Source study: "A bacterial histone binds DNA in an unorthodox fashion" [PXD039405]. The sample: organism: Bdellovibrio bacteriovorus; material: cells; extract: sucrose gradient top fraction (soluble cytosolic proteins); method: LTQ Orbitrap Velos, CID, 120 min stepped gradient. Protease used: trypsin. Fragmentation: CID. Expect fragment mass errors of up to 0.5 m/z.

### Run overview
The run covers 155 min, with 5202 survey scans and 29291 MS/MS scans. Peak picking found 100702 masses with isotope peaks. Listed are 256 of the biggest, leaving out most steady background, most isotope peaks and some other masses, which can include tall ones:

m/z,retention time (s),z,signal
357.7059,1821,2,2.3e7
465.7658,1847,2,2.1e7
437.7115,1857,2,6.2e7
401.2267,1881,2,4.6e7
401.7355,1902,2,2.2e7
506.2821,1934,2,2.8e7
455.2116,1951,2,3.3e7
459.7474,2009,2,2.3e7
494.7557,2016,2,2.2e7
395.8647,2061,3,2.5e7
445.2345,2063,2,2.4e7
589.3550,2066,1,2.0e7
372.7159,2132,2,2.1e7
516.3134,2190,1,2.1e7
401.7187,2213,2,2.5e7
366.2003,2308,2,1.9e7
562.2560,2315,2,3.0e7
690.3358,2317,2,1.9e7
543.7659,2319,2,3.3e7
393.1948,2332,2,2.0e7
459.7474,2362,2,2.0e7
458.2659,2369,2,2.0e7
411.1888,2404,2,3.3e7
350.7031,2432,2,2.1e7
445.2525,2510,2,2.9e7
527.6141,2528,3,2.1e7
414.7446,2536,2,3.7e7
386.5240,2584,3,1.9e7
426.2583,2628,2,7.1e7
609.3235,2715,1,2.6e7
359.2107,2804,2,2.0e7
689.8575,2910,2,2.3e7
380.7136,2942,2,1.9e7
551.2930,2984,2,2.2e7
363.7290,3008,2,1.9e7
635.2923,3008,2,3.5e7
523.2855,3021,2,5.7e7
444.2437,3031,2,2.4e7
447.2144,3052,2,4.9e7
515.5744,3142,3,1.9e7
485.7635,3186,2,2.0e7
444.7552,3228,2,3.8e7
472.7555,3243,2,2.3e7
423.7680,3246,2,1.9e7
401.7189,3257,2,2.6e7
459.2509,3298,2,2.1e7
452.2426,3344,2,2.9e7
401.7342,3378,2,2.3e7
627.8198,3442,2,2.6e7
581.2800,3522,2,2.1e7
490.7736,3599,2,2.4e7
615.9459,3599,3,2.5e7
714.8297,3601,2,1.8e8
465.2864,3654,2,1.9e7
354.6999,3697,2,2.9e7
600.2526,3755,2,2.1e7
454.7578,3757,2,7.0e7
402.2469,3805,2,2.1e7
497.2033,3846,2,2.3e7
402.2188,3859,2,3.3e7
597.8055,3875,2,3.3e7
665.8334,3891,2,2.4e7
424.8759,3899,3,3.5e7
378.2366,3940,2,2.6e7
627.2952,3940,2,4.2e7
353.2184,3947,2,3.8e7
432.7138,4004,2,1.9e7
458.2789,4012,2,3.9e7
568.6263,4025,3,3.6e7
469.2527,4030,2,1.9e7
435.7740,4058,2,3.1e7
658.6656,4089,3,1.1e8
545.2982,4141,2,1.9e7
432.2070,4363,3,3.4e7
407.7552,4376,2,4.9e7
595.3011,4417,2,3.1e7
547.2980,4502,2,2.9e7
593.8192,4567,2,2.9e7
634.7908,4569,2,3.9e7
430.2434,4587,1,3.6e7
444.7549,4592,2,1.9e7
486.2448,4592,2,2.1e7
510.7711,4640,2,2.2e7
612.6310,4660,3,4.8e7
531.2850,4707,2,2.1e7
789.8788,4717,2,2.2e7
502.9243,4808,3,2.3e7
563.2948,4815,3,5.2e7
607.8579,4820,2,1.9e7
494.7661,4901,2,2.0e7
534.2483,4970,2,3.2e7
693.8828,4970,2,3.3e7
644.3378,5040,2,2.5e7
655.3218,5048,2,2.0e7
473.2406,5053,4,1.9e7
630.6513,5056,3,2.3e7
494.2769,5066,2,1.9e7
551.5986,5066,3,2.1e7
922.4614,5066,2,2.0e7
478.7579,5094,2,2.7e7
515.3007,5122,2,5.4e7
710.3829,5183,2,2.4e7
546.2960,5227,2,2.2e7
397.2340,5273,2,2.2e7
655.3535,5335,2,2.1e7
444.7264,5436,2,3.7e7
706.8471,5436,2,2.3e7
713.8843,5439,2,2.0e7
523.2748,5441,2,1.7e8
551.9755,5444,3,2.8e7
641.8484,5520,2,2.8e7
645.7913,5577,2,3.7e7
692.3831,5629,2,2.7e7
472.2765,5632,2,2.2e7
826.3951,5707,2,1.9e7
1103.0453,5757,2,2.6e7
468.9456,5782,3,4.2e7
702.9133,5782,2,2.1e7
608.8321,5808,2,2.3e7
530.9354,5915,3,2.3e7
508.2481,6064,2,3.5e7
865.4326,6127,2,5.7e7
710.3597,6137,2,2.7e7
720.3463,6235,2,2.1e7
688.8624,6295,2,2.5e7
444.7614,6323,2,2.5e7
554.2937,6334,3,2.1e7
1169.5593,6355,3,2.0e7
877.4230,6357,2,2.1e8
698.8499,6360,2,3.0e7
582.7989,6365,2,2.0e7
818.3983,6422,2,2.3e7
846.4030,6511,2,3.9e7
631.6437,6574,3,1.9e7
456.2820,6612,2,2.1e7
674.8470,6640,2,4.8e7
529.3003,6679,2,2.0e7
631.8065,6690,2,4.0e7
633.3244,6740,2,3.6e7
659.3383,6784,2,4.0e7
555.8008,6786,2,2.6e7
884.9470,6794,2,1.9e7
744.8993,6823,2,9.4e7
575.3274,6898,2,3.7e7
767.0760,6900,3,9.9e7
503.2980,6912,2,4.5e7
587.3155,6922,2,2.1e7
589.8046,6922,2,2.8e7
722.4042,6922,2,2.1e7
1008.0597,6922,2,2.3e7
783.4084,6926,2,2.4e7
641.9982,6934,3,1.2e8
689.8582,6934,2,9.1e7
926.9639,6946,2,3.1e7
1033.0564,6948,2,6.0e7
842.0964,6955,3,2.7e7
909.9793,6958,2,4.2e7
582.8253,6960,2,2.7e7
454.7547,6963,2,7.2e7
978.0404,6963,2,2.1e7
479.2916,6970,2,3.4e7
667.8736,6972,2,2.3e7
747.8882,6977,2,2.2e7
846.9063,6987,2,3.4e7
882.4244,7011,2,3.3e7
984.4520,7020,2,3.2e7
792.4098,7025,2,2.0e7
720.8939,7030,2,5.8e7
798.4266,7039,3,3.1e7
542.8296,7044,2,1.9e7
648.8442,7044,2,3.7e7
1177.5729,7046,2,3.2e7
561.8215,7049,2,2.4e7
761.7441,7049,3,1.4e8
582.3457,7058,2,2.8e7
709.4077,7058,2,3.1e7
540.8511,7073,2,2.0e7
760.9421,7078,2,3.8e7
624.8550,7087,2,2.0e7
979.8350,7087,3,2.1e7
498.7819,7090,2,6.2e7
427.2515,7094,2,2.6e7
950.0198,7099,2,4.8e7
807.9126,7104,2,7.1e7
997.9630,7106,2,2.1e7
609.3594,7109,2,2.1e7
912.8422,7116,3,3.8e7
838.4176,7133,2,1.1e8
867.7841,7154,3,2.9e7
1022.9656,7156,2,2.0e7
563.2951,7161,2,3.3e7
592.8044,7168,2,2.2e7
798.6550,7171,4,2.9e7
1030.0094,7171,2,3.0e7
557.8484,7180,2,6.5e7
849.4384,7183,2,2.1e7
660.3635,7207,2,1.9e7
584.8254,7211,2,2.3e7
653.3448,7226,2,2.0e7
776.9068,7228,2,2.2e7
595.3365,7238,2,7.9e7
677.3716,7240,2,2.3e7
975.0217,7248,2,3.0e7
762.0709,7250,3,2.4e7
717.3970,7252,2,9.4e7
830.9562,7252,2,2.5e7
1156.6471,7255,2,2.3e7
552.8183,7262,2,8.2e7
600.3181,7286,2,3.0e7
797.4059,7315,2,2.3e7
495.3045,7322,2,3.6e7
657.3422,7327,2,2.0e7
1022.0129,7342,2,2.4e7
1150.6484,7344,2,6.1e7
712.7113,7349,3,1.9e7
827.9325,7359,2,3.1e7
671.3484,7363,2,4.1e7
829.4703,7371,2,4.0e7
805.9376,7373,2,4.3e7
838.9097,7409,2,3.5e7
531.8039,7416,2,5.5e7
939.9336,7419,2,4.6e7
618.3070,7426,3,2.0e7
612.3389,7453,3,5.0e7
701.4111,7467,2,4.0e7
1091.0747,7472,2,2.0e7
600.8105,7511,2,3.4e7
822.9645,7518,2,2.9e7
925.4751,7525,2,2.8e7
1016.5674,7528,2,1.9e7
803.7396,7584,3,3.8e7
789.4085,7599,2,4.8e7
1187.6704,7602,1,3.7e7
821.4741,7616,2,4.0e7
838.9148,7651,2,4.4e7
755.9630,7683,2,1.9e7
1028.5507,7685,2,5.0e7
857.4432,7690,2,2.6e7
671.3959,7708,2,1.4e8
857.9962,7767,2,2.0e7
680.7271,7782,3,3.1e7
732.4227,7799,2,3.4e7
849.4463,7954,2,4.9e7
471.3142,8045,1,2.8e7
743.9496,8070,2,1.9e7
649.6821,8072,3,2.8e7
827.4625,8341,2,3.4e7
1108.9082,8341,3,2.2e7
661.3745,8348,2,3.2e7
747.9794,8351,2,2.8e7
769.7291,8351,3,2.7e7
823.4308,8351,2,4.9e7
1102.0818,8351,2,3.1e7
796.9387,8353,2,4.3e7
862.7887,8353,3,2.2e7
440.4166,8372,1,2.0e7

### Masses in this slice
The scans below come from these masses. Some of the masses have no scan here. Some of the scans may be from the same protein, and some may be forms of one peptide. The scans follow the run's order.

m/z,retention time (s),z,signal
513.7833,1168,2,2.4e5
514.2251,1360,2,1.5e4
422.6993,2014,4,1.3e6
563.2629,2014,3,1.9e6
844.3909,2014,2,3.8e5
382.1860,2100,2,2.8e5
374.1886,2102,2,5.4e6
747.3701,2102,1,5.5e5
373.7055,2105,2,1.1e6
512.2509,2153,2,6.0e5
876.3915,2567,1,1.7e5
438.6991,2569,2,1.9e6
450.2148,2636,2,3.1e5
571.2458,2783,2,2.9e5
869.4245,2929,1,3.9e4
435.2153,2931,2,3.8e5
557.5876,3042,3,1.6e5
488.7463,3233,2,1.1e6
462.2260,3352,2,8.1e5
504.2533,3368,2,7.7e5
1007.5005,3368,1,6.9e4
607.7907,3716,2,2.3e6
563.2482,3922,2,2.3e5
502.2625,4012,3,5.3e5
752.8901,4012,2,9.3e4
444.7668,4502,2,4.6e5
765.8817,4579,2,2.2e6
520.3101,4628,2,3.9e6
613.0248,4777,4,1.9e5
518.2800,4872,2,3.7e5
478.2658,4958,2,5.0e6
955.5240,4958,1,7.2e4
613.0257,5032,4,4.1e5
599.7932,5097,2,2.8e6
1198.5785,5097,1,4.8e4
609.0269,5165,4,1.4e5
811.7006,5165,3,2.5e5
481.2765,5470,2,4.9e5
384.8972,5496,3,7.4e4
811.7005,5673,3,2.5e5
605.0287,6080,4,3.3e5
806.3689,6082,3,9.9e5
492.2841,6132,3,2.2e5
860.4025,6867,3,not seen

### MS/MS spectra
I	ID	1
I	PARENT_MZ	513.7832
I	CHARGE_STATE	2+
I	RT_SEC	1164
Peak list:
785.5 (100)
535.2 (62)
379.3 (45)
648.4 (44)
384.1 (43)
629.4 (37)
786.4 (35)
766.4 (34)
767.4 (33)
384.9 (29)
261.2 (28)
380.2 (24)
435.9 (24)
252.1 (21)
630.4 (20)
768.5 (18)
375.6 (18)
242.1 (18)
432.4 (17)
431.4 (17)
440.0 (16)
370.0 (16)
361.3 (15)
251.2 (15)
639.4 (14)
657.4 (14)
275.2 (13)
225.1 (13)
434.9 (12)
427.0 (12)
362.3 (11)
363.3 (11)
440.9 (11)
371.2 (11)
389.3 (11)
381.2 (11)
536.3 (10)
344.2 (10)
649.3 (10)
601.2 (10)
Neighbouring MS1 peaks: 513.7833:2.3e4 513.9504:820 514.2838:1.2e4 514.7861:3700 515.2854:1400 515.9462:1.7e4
Potential peptides:
  IQHLHHNK, probability 99%
Protein: Methyltransferase (Bd0643, Q6MQ42)
Matched peaks:
ion	m/z
y2	261.2
y4	535.2
y5	648.4
y6	785.5
b2	242.1
b3	379.3
b5	629.4
b6	766.4
b2-NH3	225.1
b3-H2O	361.3
y4 isotope	536.3
b5 isotope	630.4
y5 isotope	649.3
y6 isotope	786.4

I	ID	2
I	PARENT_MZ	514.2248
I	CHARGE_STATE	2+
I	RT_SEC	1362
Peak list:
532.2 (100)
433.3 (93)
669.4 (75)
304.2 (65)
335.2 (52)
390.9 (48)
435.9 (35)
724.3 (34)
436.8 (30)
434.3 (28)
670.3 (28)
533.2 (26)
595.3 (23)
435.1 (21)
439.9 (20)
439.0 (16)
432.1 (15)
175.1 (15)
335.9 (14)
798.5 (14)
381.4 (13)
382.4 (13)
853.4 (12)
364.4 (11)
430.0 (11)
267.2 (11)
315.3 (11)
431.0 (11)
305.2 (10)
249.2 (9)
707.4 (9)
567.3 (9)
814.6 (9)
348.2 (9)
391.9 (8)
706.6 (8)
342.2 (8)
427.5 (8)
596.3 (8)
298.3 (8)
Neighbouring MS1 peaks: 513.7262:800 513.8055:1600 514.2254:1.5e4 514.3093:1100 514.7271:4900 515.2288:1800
Potential peptides:
  DNEHVEER, probability 99%
Protein: Large ribosomal subunit assembly factor BipA (typA, Q6MRF0)
Matched peaks:
ion	m/z
y1	175.1
y2	304.2
y3	433.3
y4	532.2
y5	669.4
y5^2+	335.2
y6	798.5
b5	595.3
b5^2+	298.3
b6	724.3
b7	853.4
b7^2+	427.5
y6-H2O^2+	390.9
a5	567.3
y3 isotope	434.3
y4 isotope	533.2
b5 isotope	596.3
y5 isotope	670.3

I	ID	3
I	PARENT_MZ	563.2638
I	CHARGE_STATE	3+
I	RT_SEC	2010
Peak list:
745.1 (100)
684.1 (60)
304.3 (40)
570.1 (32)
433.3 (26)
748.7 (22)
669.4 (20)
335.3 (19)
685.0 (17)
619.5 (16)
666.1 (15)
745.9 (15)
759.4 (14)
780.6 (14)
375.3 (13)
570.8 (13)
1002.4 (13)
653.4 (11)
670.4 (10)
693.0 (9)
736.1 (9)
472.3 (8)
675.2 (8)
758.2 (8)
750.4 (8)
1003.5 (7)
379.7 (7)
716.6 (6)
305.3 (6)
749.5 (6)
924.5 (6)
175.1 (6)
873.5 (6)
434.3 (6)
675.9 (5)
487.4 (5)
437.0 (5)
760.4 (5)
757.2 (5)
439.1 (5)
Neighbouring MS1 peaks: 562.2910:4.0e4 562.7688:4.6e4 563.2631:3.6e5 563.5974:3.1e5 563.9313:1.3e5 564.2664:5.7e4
Relative to scan 2, the neutral mass is about 660.33 Da heavier. Recurring here: scan 2's y1, y2, y3, y5 and y5^2+.
Potential peptides:
  QAGTFRDNEHVEER, probability 99%
Protein: Large ribosomal subunit assembly factor BipA (typA, Q6MRF0)
Matched peaks:
ion	m/z
y1	175.1
y2	304.3
y3	433.3
y5	669.4
y5^2+	335.3
y10^2+	666.1
y11^2+	716.6
y12^2+	745.1
y13^2+	780.6
b12^2+	693.0
y12-H2O^2+	736.1
b5-H2O	487.4
b7-NH3	759.4
b7-H2O^2+	379.7
b8-NH3	873.5
b8-H2O^2+	437.0
b10-H2O^2+	570.1
b11-H2O^2+	619.5
b12-H2O^2+	684.1
b13-H2O^2+	748.7
y3 isotope	434.3
y5 isotope	670.4
b7-NH3 isotope	760.4

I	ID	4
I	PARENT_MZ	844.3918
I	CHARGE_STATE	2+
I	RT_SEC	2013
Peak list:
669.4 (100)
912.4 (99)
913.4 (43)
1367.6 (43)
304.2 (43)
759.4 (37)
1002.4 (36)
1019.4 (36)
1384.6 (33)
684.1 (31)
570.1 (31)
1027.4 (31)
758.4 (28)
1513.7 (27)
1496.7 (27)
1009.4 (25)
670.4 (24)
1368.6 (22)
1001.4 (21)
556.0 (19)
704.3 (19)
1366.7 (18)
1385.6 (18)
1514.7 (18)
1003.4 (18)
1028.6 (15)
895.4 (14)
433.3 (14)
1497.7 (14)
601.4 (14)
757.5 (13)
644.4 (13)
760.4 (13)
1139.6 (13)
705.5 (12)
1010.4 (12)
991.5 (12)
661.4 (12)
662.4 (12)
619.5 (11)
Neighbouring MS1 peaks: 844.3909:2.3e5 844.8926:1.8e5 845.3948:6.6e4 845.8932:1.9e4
The same neutral mass as scan 3, at another charge and at about the same time. Recurring here: scan 3's y2, y3 and y5.
Potential peptides:
  QAGTFRDNEHVEER, probability 90%
Protein: Large ribosomal subunit assembly factor BipA (typA, Q6MRF0)
Matched peaks:
ion	m/z
y2	304.2
y3	433.3
y5	669.4
y7	912.4
y8	1027.4
b6	661.4
b9	1019.4
b12	1384.6
b13	1513.7
b13^2+	757.5
y7-NH3	895.4
y8-H2O	1009.4
b6-NH3	644.4
b7-H2O	758.4
b7-NH3	759.4
b9-H2O	1001.4
b9-NH3	1002.4
b12-H2O	1366.7
b12-NH3	1367.6
b13-NH3	1496.7
a9	991.5
y5 isotope	670.4
b7-NH3 isotope	760.4
y7 isotope	913.4
b9-NH3 isotope	1003.4
y8 isotope	1028.6
b12-NH3 isotope	1368.6
b12 isotope	1385.6
b13-NH3 isotope	1497.7
b13 isotope	1514.7

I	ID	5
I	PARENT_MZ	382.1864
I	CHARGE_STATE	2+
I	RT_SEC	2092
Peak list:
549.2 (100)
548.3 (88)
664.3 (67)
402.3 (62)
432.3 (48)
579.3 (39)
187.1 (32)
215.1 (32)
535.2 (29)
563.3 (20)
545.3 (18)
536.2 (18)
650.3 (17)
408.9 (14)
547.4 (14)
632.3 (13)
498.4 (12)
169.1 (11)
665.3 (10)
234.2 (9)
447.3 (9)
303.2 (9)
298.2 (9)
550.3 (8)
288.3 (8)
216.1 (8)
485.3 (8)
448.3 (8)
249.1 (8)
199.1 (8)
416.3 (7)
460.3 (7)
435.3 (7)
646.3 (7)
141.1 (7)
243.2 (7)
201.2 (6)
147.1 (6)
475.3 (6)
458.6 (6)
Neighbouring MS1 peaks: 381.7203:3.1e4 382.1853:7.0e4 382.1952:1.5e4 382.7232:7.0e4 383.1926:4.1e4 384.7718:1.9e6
Potential peptides:
  VDM[Oxidation]PASK, probability 98%
Protein: Small ribosomal subunit protein uS8 (rpsH, Q6MJ26)
Matched peaks:
ion	m/z
y1	147.1
y2	234.2
y4	402.3
y5	549.2
y6	664.3
b2	215.1
y6-H2O	646.3
a2	187.1
y5 isotope	550.3
y6 isotope	665.3

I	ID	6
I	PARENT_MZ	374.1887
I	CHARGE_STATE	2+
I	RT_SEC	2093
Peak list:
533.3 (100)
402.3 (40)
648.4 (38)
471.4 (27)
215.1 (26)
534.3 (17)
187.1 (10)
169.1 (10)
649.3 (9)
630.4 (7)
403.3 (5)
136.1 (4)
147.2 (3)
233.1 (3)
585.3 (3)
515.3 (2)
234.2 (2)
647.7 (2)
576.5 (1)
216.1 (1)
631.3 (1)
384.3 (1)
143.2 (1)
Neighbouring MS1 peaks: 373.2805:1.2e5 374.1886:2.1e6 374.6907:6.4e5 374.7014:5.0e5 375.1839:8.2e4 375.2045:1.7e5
Against scan 5, the neutral mass is about 16.00 Da lighter. Shared peaks include scan 5's b2, y1, y2 and y4. Shifted by that mass: scan 5's y5 to 533.3, y6 to 648.4.
Potential peptides:
  VDMPASK, probability 99%
Protein: Small ribosomal subunit protein uS8 (rpsH, Q6MJ26)
Matched peaks:
ion	m/z
y1	147.2
y2	234.2
y4	402.3
y5	533.3
y6	648.4
b2	215.1
y4-H2O	384.3
y5-H2O	515.3
y6-H2O	630.4
a2	187.1
y4 isotope	403.3
y5 isotope	534.3
y6 isotope	649.3

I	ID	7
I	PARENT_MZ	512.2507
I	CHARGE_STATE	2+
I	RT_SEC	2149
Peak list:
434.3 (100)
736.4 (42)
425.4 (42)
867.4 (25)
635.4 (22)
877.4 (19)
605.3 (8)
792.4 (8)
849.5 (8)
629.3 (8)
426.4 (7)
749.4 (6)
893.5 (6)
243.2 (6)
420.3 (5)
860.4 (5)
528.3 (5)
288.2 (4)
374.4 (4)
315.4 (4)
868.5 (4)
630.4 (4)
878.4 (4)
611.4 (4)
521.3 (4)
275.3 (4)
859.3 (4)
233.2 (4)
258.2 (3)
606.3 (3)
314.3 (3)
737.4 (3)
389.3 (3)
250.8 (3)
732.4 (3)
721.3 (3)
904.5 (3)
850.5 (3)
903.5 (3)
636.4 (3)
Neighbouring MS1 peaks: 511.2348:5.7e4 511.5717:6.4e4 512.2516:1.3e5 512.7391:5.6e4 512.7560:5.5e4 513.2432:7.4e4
Potential peptides:
  GVMTNM[Oxidation]VQK, probability 99%
Protein: Large ribosomal subunit assembly factor BipA (typA, Q6MRF0)
Matched peaks:
ion	m/z
y2	275.3
y3	374.4
y4	521.3
y5	635.4
y6	736.4
y7	867.4
y7^2+	434.3
b3	288.2
b4	389.3
b7	749.4
b8	877.4
y2-NH3	258.2
y7-H2O^2+	425.4
b7-NH3	732.4
b8-NH3	860.4
a7	721.3
y5 isotope	636.4
y6 isotope	737.4
y7 isotope	868.5
b8 isotope	878.4

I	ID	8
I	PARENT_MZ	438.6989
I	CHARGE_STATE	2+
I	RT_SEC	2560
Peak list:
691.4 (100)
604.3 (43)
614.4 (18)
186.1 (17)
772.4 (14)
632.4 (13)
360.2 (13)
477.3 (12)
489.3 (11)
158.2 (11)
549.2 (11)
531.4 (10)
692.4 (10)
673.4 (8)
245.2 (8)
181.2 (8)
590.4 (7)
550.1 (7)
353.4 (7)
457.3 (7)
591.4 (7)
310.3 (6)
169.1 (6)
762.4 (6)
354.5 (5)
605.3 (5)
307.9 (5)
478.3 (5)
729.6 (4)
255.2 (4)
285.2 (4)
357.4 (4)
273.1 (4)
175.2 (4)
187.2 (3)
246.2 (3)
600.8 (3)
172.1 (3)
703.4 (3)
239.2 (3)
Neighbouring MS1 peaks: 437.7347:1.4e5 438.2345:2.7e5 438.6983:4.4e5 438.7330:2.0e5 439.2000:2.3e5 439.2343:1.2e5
Potential peptides:
  NASFM[Oxidation]YK, probability 99%
Protein: Large ribosomal subunit assembly factor BipA (typA, Q6MRF0)
Matched peaks:
ion	m/z
y2	310.3
y3	457.3
y4	604.3
y5	691.4
y6	762.4
b2	186.1
b3	273.1
y5-H2O	673.4
b2-NH3	169.1
b3-H2O	255.2
b5-H2O	549.2
a2	158.2
a3	245.2
y4 isotope	605.3
y5 isotope	692.4

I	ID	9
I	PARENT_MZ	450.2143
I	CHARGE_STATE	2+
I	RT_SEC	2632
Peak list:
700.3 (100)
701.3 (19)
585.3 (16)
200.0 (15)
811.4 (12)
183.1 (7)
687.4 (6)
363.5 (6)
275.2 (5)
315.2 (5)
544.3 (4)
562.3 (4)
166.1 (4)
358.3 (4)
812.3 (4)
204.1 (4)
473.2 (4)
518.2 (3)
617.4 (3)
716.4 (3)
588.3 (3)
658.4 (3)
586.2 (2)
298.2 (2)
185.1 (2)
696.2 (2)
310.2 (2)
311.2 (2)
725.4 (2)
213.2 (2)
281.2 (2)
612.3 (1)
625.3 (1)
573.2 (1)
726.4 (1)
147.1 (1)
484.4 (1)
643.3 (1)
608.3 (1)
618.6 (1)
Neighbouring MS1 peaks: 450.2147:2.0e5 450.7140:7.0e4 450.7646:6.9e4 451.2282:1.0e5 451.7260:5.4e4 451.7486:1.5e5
Potential peptides:
  AQDFYAGK, probability 99%
Protein: ABC-type dipeptide/oligopeptide/nickel transport systems (oppA, Q6MLN5)
Matched peaks:
ion	m/z
y1	147.1
y2	204.1
y3	275.2
y5	585.3
y6	700.3
b2	200.0
b3	315.2
b5	625.3
y7-NH3	811.4
b2-NH3	183.1
b3-NH3	298.2
y5 isotope	586.2
y6 isotope	701.3
y7-NH3 isotope	812.3

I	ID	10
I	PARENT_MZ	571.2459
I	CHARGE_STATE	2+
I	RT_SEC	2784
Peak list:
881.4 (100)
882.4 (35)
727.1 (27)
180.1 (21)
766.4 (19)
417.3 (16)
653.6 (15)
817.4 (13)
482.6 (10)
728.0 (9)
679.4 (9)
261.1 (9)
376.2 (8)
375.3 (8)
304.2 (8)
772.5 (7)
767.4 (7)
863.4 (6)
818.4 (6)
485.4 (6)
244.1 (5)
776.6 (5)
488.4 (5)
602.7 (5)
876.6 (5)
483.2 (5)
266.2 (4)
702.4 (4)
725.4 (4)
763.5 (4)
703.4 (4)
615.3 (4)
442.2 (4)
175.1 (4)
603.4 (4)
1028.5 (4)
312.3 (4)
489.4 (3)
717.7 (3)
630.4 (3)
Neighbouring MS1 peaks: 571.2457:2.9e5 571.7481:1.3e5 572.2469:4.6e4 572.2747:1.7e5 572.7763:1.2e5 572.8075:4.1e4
Potential peptides:
  LM[Oxidation]DSM[Oxidation]DLER, probability 99%
Protein: Large ribosomal subunit assembly factor BipA (typA, Q6MRF0)
Matched peaks:
ion	m/z
y1	175.1
y2	304.2
y3	417.3
y5	679.4
y6	766.4
y7	881.4
y8	1028.5
b2	261.1
b3	376.2
b6	725.4
y7-H2O	863.4
b2-NH3	244.1
y6 isotope	767.4
y7 isotope	882.4

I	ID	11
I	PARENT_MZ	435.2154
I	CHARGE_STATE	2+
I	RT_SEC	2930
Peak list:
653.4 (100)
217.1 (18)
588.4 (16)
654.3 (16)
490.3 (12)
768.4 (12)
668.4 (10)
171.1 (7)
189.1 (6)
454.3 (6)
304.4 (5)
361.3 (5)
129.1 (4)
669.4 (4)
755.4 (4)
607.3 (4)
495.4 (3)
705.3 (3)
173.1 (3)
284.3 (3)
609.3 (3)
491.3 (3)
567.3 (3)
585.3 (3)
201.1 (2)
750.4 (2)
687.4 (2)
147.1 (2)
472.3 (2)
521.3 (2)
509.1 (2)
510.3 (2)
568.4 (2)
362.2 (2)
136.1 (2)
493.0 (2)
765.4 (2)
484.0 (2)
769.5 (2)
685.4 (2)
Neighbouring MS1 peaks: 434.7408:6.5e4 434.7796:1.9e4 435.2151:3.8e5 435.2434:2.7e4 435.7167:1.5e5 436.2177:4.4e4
Potential peptides:
  TDYETLK, probability 99%
Protein: Methyltransferase (Bd0643, Q6MQ42)
Matched peaks:
ion	m/z
y1	147.1
y3	361.3
y4	490.3
y5	653.4
y6	768.4
b2	217.1
b4	509.1
y1-H2O	129.1
y4-H2O	472.3
y6-H2O	750.4
b6-H2O	705.3
a2	189.1
y5 isotope	654.3
y6 isotope	769.5

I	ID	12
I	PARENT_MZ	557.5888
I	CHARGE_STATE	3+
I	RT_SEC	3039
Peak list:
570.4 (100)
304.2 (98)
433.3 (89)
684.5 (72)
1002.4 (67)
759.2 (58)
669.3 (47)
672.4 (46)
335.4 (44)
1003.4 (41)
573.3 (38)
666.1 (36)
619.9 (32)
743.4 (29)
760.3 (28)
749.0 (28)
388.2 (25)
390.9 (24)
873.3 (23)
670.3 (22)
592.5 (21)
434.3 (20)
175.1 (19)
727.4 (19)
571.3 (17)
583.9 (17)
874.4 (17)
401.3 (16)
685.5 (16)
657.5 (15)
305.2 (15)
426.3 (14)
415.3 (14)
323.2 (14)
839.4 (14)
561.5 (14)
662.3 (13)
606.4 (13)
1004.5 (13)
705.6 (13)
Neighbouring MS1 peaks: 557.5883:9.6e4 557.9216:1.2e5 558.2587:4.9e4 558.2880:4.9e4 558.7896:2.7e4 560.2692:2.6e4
Against scan 4, the neutral mass is about 17.02 Da lighter. Shared peaks include scan 4's y2, y3 and y5. Moved by the same mass, divided by the ion's charge: that scan's b9 to 1002.4, b13^2+ to 749.0.
Potential peptides:
  [Gln->pyro-Glu]-QAGTFRDNEHVEER, probability 99%
Protein: Large ribosomal subunit assembly factor BipA (typA, Q6MRF0)
Matched peaks:
ion	m/z
y1	175.1
y2	304.2
y3	433.3
y5	669.3
y5^2+	335.4
y9^2+	592.5
y10^2+	666.1
b7	759.2
b8	873.3
b9	1002.4
b10^2+	570.4
b11^2+	619.9
b12^2+	684.5
b13^2+	749.0
y3-H2O	415.3
y3 isotope	434.3
y5 isotope	670.3
b7 isotope	760.3
b8 isotope	874.4
b9 isotope	1003.4

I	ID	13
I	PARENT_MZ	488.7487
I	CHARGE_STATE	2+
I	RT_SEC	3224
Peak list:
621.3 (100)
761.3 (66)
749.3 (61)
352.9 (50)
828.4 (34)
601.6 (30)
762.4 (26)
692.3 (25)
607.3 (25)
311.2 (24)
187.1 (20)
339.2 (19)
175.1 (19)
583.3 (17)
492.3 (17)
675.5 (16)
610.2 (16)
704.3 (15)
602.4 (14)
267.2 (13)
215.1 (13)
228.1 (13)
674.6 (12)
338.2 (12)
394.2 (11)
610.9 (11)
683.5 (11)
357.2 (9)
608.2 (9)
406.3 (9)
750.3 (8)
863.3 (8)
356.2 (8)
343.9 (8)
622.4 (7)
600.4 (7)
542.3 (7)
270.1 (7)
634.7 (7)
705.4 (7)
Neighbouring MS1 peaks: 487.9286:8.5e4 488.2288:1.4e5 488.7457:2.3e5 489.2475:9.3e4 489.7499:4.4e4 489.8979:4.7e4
Potential peptides:
  LNGAMISDR, probability 99%
Protein: Large ribosomal subunit assembly factor BipA (typA, Q6MRF0)
Matched peaks:
ion	m/z
y1	175.1
y5	621.3
y5^2+	311.2
y6	692.3
y7	749.3
y8	863.3
b2	228.1
b4	356.2
b6	600.4
b3-H2O	267.2
b4-H2O	338.2
b4-NH3	339.2
b6-NH3	583.3
y5 isotope	622.4
y7 isotope	750.3

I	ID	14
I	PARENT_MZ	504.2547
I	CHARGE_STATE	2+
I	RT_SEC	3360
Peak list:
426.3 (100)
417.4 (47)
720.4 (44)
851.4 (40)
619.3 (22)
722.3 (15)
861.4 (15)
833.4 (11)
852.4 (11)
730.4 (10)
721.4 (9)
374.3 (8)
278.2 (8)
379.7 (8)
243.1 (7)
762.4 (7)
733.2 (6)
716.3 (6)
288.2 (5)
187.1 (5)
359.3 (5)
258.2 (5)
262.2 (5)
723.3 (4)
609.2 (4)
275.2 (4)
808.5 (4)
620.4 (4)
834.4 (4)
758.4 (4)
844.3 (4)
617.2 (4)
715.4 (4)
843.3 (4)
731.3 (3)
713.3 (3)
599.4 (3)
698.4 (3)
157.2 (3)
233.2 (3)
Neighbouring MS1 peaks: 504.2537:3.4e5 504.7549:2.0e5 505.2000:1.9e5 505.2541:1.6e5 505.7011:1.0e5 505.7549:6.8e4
Relative to scan 7, the neutral mass is about 15.99 Da lighter. Recurring here: that scan's b3, y2 and y3. Shifted by that mass: scan 7's b7 to 733.2, b8 to 861.4, y5 to 619.3, y6 to 720.4, y7 to 851.4.
Potential peptides:
  GVMTNMVQK, probability 99%
Protein: Large ribosomal subunit assembly factor BipA (typA, Q6MRF0)
Matched peaks:
ion	m/z
y2	275.2
y3	374.3
y5	619.3
y6	720.4
y7	851.4
y7^2+	426.3
b2	157.2
b3	288.2
b7	733.2
b8	861.4
y2-NH3	258.2
y7-H2O^2+	417.4
b6-NH3	617.2
b7-H2O	715.4
b7-NH3	716.3
b8-H2O	843.3
b8-NH3	844.3
y7-H2O or a8	833.4
y5 isotope	620.4
y6 isotope	721.4
y7 isotope	852.4

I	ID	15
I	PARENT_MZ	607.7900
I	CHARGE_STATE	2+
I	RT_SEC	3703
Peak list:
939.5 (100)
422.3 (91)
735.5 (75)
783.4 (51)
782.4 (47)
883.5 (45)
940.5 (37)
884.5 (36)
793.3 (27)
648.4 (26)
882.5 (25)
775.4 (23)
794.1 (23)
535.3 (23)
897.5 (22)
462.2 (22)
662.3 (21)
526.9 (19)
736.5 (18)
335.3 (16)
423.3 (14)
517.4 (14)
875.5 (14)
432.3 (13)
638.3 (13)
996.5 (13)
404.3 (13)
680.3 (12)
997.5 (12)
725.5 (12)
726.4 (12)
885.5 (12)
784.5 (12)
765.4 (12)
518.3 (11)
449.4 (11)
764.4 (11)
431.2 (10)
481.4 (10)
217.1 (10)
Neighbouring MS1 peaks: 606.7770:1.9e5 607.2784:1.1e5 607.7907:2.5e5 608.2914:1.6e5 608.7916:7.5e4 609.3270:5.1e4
Potential peptides:
  SGMGM[Oxidation]SIISTSK, probability 99%
Protein: Small ribosomal subunit protein uS8 (rpsH, Q6MJ26)
Matched peaks:
ion	m/z
y3	335.3
y4	422.3
y5	535.3
y6	648.4
y7	735.5
y8	882.5
y9	939.5
b7	680.3
b8	793.3
y2-NH3	217.1
y4-H2O	404.3
y5-H2O	517.4
b5-H2O	462.2
b7-H2O	662.3
b8-H2O	775.4
a8	765.4
y4 isotope	423.3
y7 isotope	736.5
y9 isotope	940.5

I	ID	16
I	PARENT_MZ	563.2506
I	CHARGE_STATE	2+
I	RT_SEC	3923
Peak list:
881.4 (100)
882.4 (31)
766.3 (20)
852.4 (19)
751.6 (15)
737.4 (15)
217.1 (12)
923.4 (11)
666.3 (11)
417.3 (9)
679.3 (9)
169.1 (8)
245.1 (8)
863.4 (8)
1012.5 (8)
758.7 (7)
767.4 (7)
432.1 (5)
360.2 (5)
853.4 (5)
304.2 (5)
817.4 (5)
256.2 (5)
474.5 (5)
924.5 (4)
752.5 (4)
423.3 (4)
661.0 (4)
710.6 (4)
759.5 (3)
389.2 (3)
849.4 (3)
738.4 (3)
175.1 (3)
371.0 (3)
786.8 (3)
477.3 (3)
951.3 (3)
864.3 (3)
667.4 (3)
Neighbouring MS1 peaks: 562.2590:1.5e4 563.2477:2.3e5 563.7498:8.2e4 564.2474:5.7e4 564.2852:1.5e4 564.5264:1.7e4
Compared with scan 10, the neutral mass is about 15.99 Da lighter. The peaks in common include scan 10's y1, y2, y3, y5, y6 and y7. Shifted by that mass: that scan's b2 to 245.1, b3 to 360.2, y8 to 1012.5.
Potential peptides:
  LMDSM[Oxidation]DLER, probability 99%
Protein: Large ribosomal subunit assembly factor BipA (typA, Q6MRF0)
Matched peaks:
ion	m/z
y1	175.1
y2	304.2
y3	417.3
y5	679.3
y6	766.3
y7	881.4
y8	1012.5
b2	245.1
b3	360.2
b8	951.3
y7-H2O	863.4
a2	217.1
a8	923.4
y6 isotope	767.4
y7 isotope	882.4

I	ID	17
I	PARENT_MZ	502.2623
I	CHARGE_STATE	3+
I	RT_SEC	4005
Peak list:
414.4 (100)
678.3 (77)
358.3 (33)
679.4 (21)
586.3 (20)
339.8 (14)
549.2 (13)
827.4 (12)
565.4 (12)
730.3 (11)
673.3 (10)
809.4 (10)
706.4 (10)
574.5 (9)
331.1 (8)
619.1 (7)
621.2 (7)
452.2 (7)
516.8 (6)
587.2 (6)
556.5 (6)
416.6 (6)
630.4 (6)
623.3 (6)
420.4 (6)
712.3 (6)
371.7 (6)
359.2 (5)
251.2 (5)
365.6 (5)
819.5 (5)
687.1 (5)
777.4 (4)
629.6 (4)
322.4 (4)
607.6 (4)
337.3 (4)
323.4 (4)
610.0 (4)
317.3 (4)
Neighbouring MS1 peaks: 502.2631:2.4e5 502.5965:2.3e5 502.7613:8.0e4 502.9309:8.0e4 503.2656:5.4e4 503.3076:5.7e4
Potential peptides:
  LHLANEPGSLDPNK, probability 99%
Protein: ABC-type dipeptide/oligopeptide/nickel transport systems (oppA, Q6MLN5)
Matched peaks:
ion	m/z
y3	358.3
y5	586.3
y6	673.3
y6^2+	337.3
y7	730.3
y7^2+	365.6
y8	827.4
y8^2+	414.4
b2	251.2
b5	549.2
b6	678.3
b6^2+	339.8
b8^2+	416.6
b10^2+	516.8
b11^2+	574.5
y7-H2O	712.3
y8-H2O	809.4
b11-H2O^2+	565.4
y3 isotope	359.2
y5 isotope	587.2
b6 isotope	679.4

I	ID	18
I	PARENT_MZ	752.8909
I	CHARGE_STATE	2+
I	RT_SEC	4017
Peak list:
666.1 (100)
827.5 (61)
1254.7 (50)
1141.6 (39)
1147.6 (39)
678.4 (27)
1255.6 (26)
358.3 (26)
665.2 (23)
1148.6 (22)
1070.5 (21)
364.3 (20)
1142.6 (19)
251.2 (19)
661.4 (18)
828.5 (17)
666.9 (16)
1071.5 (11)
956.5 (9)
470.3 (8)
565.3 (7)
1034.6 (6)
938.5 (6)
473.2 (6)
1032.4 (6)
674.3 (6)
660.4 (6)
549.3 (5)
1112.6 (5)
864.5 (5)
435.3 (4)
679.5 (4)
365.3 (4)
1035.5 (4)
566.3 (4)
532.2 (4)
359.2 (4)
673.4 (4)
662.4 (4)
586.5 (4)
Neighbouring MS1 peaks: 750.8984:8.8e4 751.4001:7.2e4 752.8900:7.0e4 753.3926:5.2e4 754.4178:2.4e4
The same neutral mass as scan 17, at another charge and at about the same time. The peaks in common include scan 17's b2, b5, b6, y3, y5, y6 and y8.
Potential peptides:
  LHLANEPGSLDPNK, probability 99%
Protein: ABC-type dipeptide/oligopeptide/nickel transport systems (oppA, Q6MLN5)
Matched peaks:
ion	m/z
y3	358.3
y4	473.2
y5	586.5
y6	673.4
y8	827.5
y9	956.5
y10	1070.5
y11	1141.6
y12	1254.7
b2	251.2
b3	364.3
b4	435.3
b5	549.3
b6	678.4
b10	1032.4
b11	1147.6
y9-H2O	938.5
b5-NH3	532.2
b6-H2O	660.4
b6-NH3	661.4
y3 isotope	359.2
b3 isotope	365.3
b6-NH3 isotope	662.4
b6 isotope	679.5
y8 isotope	828.5
y10 isotope	1071.5
y11 isotope	1142.6
b11 isotope	1148.6
y12 isotope	1255.6

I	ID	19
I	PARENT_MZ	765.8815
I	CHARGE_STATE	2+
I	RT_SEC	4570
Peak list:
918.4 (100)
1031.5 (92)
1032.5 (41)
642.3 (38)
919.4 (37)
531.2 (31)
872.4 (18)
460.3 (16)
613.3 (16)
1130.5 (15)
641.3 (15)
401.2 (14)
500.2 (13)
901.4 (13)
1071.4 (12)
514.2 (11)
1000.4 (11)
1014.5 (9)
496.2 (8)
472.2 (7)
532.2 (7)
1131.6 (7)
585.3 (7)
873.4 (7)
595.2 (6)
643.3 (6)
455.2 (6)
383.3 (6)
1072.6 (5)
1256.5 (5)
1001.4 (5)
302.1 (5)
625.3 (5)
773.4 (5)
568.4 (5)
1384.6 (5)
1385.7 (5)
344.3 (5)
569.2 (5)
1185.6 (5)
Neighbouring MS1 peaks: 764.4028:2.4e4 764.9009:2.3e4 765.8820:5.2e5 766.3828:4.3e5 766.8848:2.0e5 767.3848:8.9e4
Potential peptides:
  VGDEVLC[Carbamidomethyl]VQANAQK, probability 99%
Protein: Large ribosomal subunit assembly factor BipA (typA, Q6MRF0)
Matched peaks:
ion	m/z
y4	460.3
y5	531.2
y8	918.4
y9	1031.5
y10	1130.5
b4	401.2
b5	500.2
b6	613.3
b7	773.4
b8	872.4
b9	1000.4
b10	1071.4
b11	1185.6
b12	1256.5
b13	1384.6
y5-NH3	514.2
y6-H2O	641.3
y6-NH3	642.3
y8-NH3	901.4
y9-NH3	1014.5
b6-H2O	595.2
a5	472.2
a6	585.3
y5 isotope	532.2
y6-NH3 isotope	643.3
b8 isotope	873.4
y8 isotope	919.4
b9 isotope	1001.4
y9 isotope	1032.5
y10 isotope	1131.6
b13 isotope	1385.7

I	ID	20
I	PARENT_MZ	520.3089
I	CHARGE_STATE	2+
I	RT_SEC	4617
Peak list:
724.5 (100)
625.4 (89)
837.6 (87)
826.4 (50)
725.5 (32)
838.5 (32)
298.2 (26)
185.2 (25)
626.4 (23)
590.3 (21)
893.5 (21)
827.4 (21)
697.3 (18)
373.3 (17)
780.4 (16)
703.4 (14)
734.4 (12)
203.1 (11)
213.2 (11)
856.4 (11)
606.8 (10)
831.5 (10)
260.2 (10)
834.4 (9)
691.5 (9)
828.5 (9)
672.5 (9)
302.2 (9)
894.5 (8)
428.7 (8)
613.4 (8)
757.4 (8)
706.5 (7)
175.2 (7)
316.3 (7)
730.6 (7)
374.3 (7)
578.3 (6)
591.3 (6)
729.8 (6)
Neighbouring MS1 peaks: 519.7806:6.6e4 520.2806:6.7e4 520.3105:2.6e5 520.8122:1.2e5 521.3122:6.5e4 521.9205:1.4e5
Potential peptides:
  TTLVDHLIK, probability 99%
Protein: Large ribosomal subunit assembly factor BipA (typA, Q6MRF0)
Matched peaks:
ion	m/z
y2	260.2
y3	373.3
y5	625.4
y6	724.5
y7	837.6
b2	203.1
b3	316.3
b7	780.4
b8	893.5
y6-H2O	706.5
b2-H2O	185.2
b3-H2O	298.2
a2	175.2
y5 isotope	626.4
y6 isotope	725.5
y7 isotope	838.5
b8 isotope	894.5

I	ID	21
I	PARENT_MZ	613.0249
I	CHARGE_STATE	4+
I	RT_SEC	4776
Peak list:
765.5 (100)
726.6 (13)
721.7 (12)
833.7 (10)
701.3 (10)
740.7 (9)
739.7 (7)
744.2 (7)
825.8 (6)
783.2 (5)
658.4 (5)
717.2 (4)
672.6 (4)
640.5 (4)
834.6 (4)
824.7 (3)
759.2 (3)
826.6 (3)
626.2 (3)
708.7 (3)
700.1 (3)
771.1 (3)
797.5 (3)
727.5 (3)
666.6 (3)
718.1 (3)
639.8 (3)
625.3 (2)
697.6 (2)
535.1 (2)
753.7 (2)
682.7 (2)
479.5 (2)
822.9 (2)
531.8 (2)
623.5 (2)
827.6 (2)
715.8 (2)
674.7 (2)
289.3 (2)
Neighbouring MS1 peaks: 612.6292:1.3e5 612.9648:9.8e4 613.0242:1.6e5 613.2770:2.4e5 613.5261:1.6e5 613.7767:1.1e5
Potential peptides:
  GVMM[Oxidation]VEHGDEVYEGM[Oxidation]IVGEHAK, probability 50%
  GVM[Oxidation]MVEHGDEVYEGM[Oxidation]IVGEHAK, probability 45%
The peaks do not settle the modification site.
Protein: Large ribosomal subunit assembly factor BipA (typA, Q6MRF0)
Matched peaks for the first candidate:
ion	m/z
y6	640.5
y11^2+	625.3
y19^3+	721.7
y20^3+	765.5

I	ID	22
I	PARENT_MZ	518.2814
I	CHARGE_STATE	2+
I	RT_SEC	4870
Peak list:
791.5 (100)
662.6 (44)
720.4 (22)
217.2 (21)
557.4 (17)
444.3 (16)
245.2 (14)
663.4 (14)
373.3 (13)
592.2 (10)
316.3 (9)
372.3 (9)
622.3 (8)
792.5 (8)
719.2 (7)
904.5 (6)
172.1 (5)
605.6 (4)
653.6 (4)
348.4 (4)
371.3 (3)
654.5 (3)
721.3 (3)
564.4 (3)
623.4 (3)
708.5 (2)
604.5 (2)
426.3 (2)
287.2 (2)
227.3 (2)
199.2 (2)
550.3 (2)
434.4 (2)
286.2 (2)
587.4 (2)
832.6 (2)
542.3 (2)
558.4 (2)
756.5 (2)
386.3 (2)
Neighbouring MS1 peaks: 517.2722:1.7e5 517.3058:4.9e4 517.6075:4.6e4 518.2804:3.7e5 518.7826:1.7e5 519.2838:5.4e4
Potential peptides:
  MIAYLAPEK, probability 99%
Protein: Methyltransferase (Bd0643, Q6MQ42)
Matched peaks:
ion	m/z
y3	373.3
y4	444.3
y5	557.4
y6	720.4
y7	791.5
y8	904.5
b2	245.2
b3	316.3
b6	663.4
y4-H2O	426.3
b2-H2O	227.3
a2	217.2
a5	564.4
y5 isotope	558.4
y6 isotope	721.3
y7 isotope	792.5

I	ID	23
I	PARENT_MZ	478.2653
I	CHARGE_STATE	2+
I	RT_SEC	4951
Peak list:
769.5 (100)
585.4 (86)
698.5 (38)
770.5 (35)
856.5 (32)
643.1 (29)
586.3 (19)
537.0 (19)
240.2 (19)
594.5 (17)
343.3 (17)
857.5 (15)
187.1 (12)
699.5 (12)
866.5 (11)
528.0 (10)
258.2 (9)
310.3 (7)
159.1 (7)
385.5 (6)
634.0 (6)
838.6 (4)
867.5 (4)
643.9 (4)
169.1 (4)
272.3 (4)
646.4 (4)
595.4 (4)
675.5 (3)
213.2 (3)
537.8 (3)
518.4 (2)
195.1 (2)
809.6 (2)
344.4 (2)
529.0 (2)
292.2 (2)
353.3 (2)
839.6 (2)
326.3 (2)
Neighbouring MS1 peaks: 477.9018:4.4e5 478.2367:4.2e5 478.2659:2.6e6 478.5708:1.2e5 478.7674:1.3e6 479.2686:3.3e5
Potential peptides:
  VSALFQYK, probability 99%
Protein: Large ribosomal subunit assembly factor BipA (typA, Q6MRF0)
Matched peaks:
ion	m/z
y2	310.3
y4	585.4
y5	698.5
y6	769.5
y6^2+	385.5
y7	856.5
b2	187.1
b3	258.2
b5	518.4
b6	646.4
b7	809.6
y2-H2O	292.2
y7-H2O	838.6
b2-H2O	169.1
b3-H2O	240.2
b4-H2O	353.3
a2	159.1
a4	343.3
y4 isotope	586.3
y5 isotope	699.5
y6 isotope	770.5
y7-H2O isotope	839.6
y7 isotope	857.5

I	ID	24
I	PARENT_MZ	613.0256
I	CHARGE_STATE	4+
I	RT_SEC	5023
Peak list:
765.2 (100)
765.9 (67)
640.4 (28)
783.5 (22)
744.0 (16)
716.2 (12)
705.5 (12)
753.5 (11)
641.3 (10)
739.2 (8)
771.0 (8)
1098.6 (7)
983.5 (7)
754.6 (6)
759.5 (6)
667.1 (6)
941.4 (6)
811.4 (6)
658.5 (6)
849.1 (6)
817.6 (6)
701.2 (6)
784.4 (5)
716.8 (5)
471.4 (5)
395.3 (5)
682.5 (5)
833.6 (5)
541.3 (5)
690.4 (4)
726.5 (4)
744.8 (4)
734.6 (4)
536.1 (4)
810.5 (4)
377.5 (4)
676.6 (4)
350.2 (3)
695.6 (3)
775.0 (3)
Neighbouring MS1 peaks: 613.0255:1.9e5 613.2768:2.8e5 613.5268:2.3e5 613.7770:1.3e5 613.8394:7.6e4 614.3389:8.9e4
Potential peptides:
  GVM[Oxidation]M[Oxidation]VEHGDEVYEGMIVGEHAK, probability 98%
Protein: Large ribosomal subunit assembly factor BipA (typA, Q6MRF0)
Matched peaks:
ion	m/z
y5	541.3
y6	640.4
y7	753.5
y9^2+	471.4
y15^2+	817.6
y19^3+	716.2
y20^3+	765.2
b12^2+	690.4
b14^2+	783.5
b15^2+	849.1
b18^2+	983.5
y6 isotope	641.3
y7 isotope	754.6

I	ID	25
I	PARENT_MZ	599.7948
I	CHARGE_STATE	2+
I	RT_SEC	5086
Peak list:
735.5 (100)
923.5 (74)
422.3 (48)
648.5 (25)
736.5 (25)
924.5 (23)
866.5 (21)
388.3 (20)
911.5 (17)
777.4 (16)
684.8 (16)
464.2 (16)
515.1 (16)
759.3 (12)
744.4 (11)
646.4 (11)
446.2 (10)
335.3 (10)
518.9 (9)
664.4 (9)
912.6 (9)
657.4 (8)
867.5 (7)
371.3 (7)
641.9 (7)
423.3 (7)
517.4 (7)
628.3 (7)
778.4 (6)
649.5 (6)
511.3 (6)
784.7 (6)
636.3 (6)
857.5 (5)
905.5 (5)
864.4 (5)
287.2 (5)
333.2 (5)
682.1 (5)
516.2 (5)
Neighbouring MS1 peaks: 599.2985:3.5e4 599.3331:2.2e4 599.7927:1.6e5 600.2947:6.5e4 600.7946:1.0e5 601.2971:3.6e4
Relative to scan 15, this peptide measures about 15.99 Da lighter. The peaks in common include that scan's y3, y4, y6 and y7. Shifted by that mass: scan 15's b7 to 664.4, b8 to 777.4, y8 to 866.5, y9 to 923.5.
Potential peptides:
  SGMGMSIISTSK, probability 99%
Protein: Small ribosomal subunit protein uS8 (rpsH, Q6MJ26)
Matched peaks:
ion	m/z
y3	335.3
y4	422.3
y6	648.5
y7	735.5
y8	866.5
y9	923.5
b4	333.2
b5	464.2
b7	664.4
b8	777.4
b9	864.4
y5-H2O	517.4
y9-H2O	905.5
y10-H2O^2+	518.9
b5-H2O	446.2
b7-H2O	646.4
b8-H2O	759.3
a7	636.3
y4 isotope	423.3
y6 isotope	649.5
y7 isotope	736.5
b8 isotope	778.4
y8 isotope	867.5
y9 isotope	924.5

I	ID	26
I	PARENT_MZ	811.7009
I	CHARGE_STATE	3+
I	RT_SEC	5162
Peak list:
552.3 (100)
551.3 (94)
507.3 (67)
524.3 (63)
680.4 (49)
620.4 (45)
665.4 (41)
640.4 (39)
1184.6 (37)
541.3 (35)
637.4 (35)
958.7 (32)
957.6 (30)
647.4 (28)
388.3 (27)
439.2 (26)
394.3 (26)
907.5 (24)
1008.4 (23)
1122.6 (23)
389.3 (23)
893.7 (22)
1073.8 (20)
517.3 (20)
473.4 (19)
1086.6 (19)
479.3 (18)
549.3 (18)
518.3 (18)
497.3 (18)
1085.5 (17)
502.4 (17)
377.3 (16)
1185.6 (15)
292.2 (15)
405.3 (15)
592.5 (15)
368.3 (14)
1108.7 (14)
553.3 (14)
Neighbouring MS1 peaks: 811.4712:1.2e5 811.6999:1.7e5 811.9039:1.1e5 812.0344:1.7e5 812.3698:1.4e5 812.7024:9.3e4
Potential peptides:
  GVMMVEHGDEVYEGM[Oxidation]IVGEHAK, probability 98%
Protein: Large ribosomal subunit assembly factor BipA (typA, Q6MRF0)
Matched peaks:
ion	m/z
y5	541.3
y6	640.4
y7^2+	377.3
y9	957.6
y10	1086.6
y17^2+	958.7
y18^2+	1008.4
y19^2+	1073.8
b6	647.4
b10	1085.5
b11	1184.6
b20^2+	1108.7
b12-H2O^2+	665.4
b11 isotope	1185.6

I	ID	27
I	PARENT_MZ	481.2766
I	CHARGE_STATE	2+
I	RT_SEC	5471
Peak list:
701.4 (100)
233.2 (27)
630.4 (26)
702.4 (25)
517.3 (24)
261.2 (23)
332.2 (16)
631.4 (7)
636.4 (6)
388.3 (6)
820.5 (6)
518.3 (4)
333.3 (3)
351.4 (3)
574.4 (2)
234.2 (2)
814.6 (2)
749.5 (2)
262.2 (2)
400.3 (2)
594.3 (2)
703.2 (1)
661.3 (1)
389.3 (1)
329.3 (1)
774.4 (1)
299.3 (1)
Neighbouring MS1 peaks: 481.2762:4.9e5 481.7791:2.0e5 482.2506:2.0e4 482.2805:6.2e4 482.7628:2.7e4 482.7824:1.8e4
Potential peptides:
  FLALENVR, probability 99%
Protein: Methyltransferase (Bd0643, Q6MQ42)
Matched peaks:
ion	m/z
y3	388.3
y4	517.3
y5	630.4
y6	701.4
y6^2+	351.4
y7	814.6
b2	261.2
b3	332.2
b5	574.4
a2	233.2
y3 isotope	389.3
y4 isotope	518.3
y5 isotope	631.4
y6 isotope	702.4

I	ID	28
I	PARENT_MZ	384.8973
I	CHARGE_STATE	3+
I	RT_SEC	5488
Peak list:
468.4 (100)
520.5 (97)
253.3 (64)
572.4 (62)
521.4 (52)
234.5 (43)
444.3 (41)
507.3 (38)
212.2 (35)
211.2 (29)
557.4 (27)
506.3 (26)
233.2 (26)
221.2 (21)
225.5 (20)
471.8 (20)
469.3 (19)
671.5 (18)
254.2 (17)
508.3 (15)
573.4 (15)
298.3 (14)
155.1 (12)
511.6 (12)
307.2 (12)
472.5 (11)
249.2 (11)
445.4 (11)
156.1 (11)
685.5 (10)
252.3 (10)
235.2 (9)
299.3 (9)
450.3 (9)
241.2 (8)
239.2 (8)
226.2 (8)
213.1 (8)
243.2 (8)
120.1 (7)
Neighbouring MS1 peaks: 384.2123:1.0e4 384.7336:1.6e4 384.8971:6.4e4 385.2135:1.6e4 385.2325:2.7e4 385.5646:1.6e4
Potential peptides:
  LPTLFIPSHK, probability 90%
Protein: ABC-type dipeptide/oligopeptide/nickel transport systems (oppA, Q6MLN5)
Matched peaks:
ion	m/z
y4	468.4
y8^2+	471.8
y9^2+	520.5
b2	211.2
b5	572.4
b6	685.5
y4-H2O	450.3
imm F	120.1
y4 isotope	469.3
b5 isotope	573.4

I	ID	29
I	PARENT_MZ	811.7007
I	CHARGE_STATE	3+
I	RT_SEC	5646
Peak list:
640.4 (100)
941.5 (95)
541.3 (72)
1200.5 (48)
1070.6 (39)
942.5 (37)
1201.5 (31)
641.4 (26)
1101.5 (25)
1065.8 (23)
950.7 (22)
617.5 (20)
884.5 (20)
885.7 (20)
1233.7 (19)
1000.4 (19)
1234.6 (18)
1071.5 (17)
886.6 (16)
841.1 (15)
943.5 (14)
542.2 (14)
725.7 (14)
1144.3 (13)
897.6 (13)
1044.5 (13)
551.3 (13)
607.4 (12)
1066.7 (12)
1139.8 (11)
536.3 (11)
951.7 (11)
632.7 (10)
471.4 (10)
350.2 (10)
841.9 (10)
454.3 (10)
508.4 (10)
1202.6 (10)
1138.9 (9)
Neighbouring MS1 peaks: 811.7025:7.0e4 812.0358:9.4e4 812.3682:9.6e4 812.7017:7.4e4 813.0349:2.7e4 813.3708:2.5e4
Relative to scan 24, this peptide measures about 15.99 Da lighter. The peaks in common include that scan's y5, y6 and y9^2+. Shifted by that mass, divided by the ion's charge: that scan's b15^2+ to 841.1.
Potential peptides:
  GVM[Oxidation]MVEHGDEVYEGMIVGEHAK, probability 75%
  GVMM[Oxidation]VEHGDEVYEGMIVGEHAK, probability 25%
The peaks do not settle the modification site.
Protein: Large ribosomal subunit assembly factor BipA (typA, Q6MRF0)
Matched peaks for the first candidate:
ion	m/z
y5	541.3
y6	640.4
y8	884.5
y9	941.5
y9^2+	471.4
y10	1070.6
y11	1233.7
y11^2+	617.5
y17^2+	950.7
y18^2+	1000.4
y19^2+	1065.8
b10	1101.5
b10^2+	551.3
b11	1200.5
b15^2+	841.1
b16^2+	897.6
b21^2+	1144.3
y5 isotope	542.2
y6 isotope	641.4
y9 isotope	942.5
y10 isotope	1071.5
b11 isotope	1201.5
y11 isotope	1234.6

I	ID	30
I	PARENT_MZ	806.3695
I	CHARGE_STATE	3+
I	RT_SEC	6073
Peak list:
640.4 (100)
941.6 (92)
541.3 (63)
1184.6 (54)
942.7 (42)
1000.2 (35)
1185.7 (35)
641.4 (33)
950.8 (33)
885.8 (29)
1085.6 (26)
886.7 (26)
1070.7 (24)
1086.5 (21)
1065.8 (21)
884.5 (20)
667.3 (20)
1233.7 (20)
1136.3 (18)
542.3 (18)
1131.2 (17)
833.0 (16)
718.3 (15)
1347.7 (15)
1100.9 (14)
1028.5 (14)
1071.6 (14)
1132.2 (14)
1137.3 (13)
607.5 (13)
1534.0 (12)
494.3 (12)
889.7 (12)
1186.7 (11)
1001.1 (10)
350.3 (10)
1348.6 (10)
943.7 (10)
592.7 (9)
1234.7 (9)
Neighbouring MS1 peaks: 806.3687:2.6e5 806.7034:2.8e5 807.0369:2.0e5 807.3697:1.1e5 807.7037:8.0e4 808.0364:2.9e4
Compared with scan 26, the neutral mass is about 15.99 Da lighter. The peaks in common include scan 26's b10, b11, y5 and y6. Moved by the same mass, divided by the ion's charge: that scan's b20^2+ to 1100.9, y9 to 941.6, y10 to 1070.7, y17^2+ to 950.8, y18^2+ to 1000.2.
Potential peptides:
  GVMMVEHGDEVYEGMIVGEHAK, probability 99%
Protein: Large ribosomal subunit assembly factor BipA (typA, Q6MRF0)
Matched peaks:
ion	m/z
y5	541.3
y6	640.4
y8	884.5
y9	941.6
y10	1070.7
y11	1233.7
y16^2+	885.8
y17^2+	950.8
y18^2+	1000.2
y19^2+	1065.8
y20^2+	1131.2
b10	1085.6
b11	1184.6
b11^2+	592.7
b12	1347.7
b15^2+	833.0
b16^2+	889.7
b20^2+	1100.9
b21^2+	1136.3
y18^3+ or y12^2+	667.3
y5 isotope	542.3
y6 isotope	641.4
y9 isotope	942.7
y10 isotope	1071.6
b10 isotope	1086.5
b11 isotope	1185.7
y11 isotope	1234.7
b12 isotope	1348.6

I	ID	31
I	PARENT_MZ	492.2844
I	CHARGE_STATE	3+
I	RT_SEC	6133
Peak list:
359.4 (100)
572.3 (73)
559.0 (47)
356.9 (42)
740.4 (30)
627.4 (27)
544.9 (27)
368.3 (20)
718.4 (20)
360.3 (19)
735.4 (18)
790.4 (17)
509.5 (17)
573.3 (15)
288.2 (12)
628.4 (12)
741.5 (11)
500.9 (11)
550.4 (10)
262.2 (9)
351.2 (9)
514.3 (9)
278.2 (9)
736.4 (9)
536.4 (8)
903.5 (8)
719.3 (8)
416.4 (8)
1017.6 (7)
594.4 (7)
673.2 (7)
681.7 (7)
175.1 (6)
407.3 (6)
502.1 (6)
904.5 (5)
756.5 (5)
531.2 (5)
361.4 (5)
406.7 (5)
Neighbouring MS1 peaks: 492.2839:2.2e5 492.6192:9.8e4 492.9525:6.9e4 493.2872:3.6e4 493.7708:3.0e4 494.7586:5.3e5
Potential peptides:
  LDRELLYNVAIR, probability 99%
Protein: Large ribosomal subunit assembly factor BipA (typA, Q6MRF0)
Matched peaks:
ion	m/z
y1	175.1
y2	288.2
y3	359.4
y5	572.3
y6	735.4
y11^2+	681.7
b4	514.3
b5	627.4
b6	740.4
b7	903.5
b8	1017.6
b8^2+	509.5
b9^2+	559.0
b10^2+	594.4
y6-NH3	718.4
y6^2+ or b3-NH3	368.3
y3 isotope	360.3
y5 isotope	573.3
b5 isotope	628.4
y6-NH3 isotope	719.3
y6 isotope	736.4
b6 isotope	741.5
b7 isotope	904.5

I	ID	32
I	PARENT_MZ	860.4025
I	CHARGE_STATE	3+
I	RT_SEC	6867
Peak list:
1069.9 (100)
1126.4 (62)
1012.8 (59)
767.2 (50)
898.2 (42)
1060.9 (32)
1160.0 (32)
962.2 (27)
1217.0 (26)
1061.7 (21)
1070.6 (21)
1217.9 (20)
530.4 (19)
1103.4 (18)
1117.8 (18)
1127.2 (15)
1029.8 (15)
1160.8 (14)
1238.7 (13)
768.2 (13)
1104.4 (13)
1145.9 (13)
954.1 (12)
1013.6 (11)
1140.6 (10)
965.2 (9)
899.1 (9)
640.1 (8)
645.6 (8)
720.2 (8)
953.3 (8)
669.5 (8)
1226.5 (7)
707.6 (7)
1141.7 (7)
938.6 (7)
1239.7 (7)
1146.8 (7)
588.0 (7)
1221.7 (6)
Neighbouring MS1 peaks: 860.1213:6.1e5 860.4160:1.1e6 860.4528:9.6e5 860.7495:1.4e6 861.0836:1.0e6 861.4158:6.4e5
Potential peptides:
  GTGLLNTQFDGWDDYRGEIEHR, probability 99%
Protein: Large ribosomal subunit assembly factor BipA (typA, Q6MRF0)
Matched peaks:
ion	m/z
y8^2+	530.4
y9^2+	588.0
y12^2+	767.2
y14^2+	898.2
y15^2+	962.2
y16^2+	1012.8
y18^2+	1126.4
y10^2+ or b12^2+	645.6
y17^2+ or b19^2+	1069.9

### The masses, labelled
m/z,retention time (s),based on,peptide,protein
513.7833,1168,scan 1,IQHLHHNK,Methyltransferase (Q6MQ42)
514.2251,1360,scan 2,DNEHVEER,typA
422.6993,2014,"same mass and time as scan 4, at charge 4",QAGTFRDNEHVEER,typA
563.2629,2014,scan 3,QAGTFRDNEHVEER,typA
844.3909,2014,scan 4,QAGTFRDNEHVEER,typA
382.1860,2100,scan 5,VDM[Oxidation]PASK,rpsH
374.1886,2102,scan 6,VDMPASK,rpsH
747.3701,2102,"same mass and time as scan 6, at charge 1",VDMPASK,rpsH
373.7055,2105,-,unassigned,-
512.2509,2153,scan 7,GVMTNM[Oxidation]VQK,typA
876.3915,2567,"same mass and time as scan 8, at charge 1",NASFM[Oxidation]YK,typA
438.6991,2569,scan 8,NASFM[Oxidation]YK,typA
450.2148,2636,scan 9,AQDFYAGK,oppA
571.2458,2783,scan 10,LM[Oxidation]DSM[Oxidation]DLER,typA
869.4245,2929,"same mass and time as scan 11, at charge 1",TDYETLK,Methyltransferase (Q6MQ42)
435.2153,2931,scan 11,TDYETLK,Methyltransferase (Q6MQ42)
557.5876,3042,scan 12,[Gln->pyro-Glu]-QAGTFRDNEHVEER,typA
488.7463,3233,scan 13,LNGAMISDR,typA
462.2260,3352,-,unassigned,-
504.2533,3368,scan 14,GVMTNMVQK,typA
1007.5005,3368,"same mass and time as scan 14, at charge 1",GVMTNMVQK,typA
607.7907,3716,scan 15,SGMGM[Oxidation]SIISTSK,rpsH
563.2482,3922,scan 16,LMDSM[Oxidation]DLER,typA
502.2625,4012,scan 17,LHLANEPGSLDPNK,oppA
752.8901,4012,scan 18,LHLANEPGSLDPNK,oppA
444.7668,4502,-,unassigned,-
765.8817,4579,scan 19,VGDEVLC[Carbamidomethyl]VQANAQK,typA
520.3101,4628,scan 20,TTLVDHLIK,typA
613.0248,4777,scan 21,GVMM[Oxidation]VEHGDEVYEGM[Oxidation]IVGEHAK (site uncertain),typA
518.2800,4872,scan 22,MIAYLAPEK,Methyltransferase (Q6MQ42)
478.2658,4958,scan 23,VSALFQYK,typA
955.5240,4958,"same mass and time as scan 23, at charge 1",VSALFQYK,typA
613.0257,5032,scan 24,GVM[Oxidation]M[Oxidation]VEHGDEVYEGMIVGEHAK,typA
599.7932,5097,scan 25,SGMGMSIISTSK,rpsH
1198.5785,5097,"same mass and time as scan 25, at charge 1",SGMGMSIISTSK,rpsH
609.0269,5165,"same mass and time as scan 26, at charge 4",GVMMVEHGDEVYEGM[Oxidation]IVGEHAK,typA
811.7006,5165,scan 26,GVMMVEHGDEVYEGM[Oxidation]IVGEHAK,typA
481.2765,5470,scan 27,FLALENVR,Methyltransferase (Q6MQ42)
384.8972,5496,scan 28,LPTLFIPSHK,oppA
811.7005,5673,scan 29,GVM[Oxidation]MVEHGDEVYEGMIVGEHAK (site uncertain),typA
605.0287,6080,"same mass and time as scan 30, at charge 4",GVMMVEHGDEVYEGMIVGEHAK,typA
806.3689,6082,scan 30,GVMMVEHGDEVYEGMIVGEHAK,typA
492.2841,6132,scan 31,LDRELLYNVAIR,typA
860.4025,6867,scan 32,GTGLLNTQFDGWDDYRGEIEHR,typA

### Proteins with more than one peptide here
- Scans 1, 11, 22 and 27: 4 peptides of Methyltransferase (Bd0643, Q6MQ42). These scans cover residues 1-9, 264-270 and 272-287 of its 300 residues.
- Scans 2, 3, 4, 7, 8, 10, 12, 13, 14, 16, 19, 20, 21, 23, 24, 26, 29, 30, 31 and 32: 12 peptides of Large ribosomal subunit assembly factor BipA (typA, Q6MRF0). These scans cover residues 22-53, 63-69, 236-249, 253-260, 337-348, 426-434, 463-493 and 509-530 of its 604 residues.
- Scans 5, 6, 15 and 25: 2 peptides of Small ribosomal subunit protein uS8 (rpsH, Q6MJ26). These scans cover residues 22-28 and 96-107 of its 129 residues.
- Scans 9, 17, 18 and 28: 3 peptides of ABC-type dipeptide/oligopeptide/nickel transport systems (oppA, Q6MLN5). These scans cover residues 24-37, 126-133 and 238-247 of its 487 residues.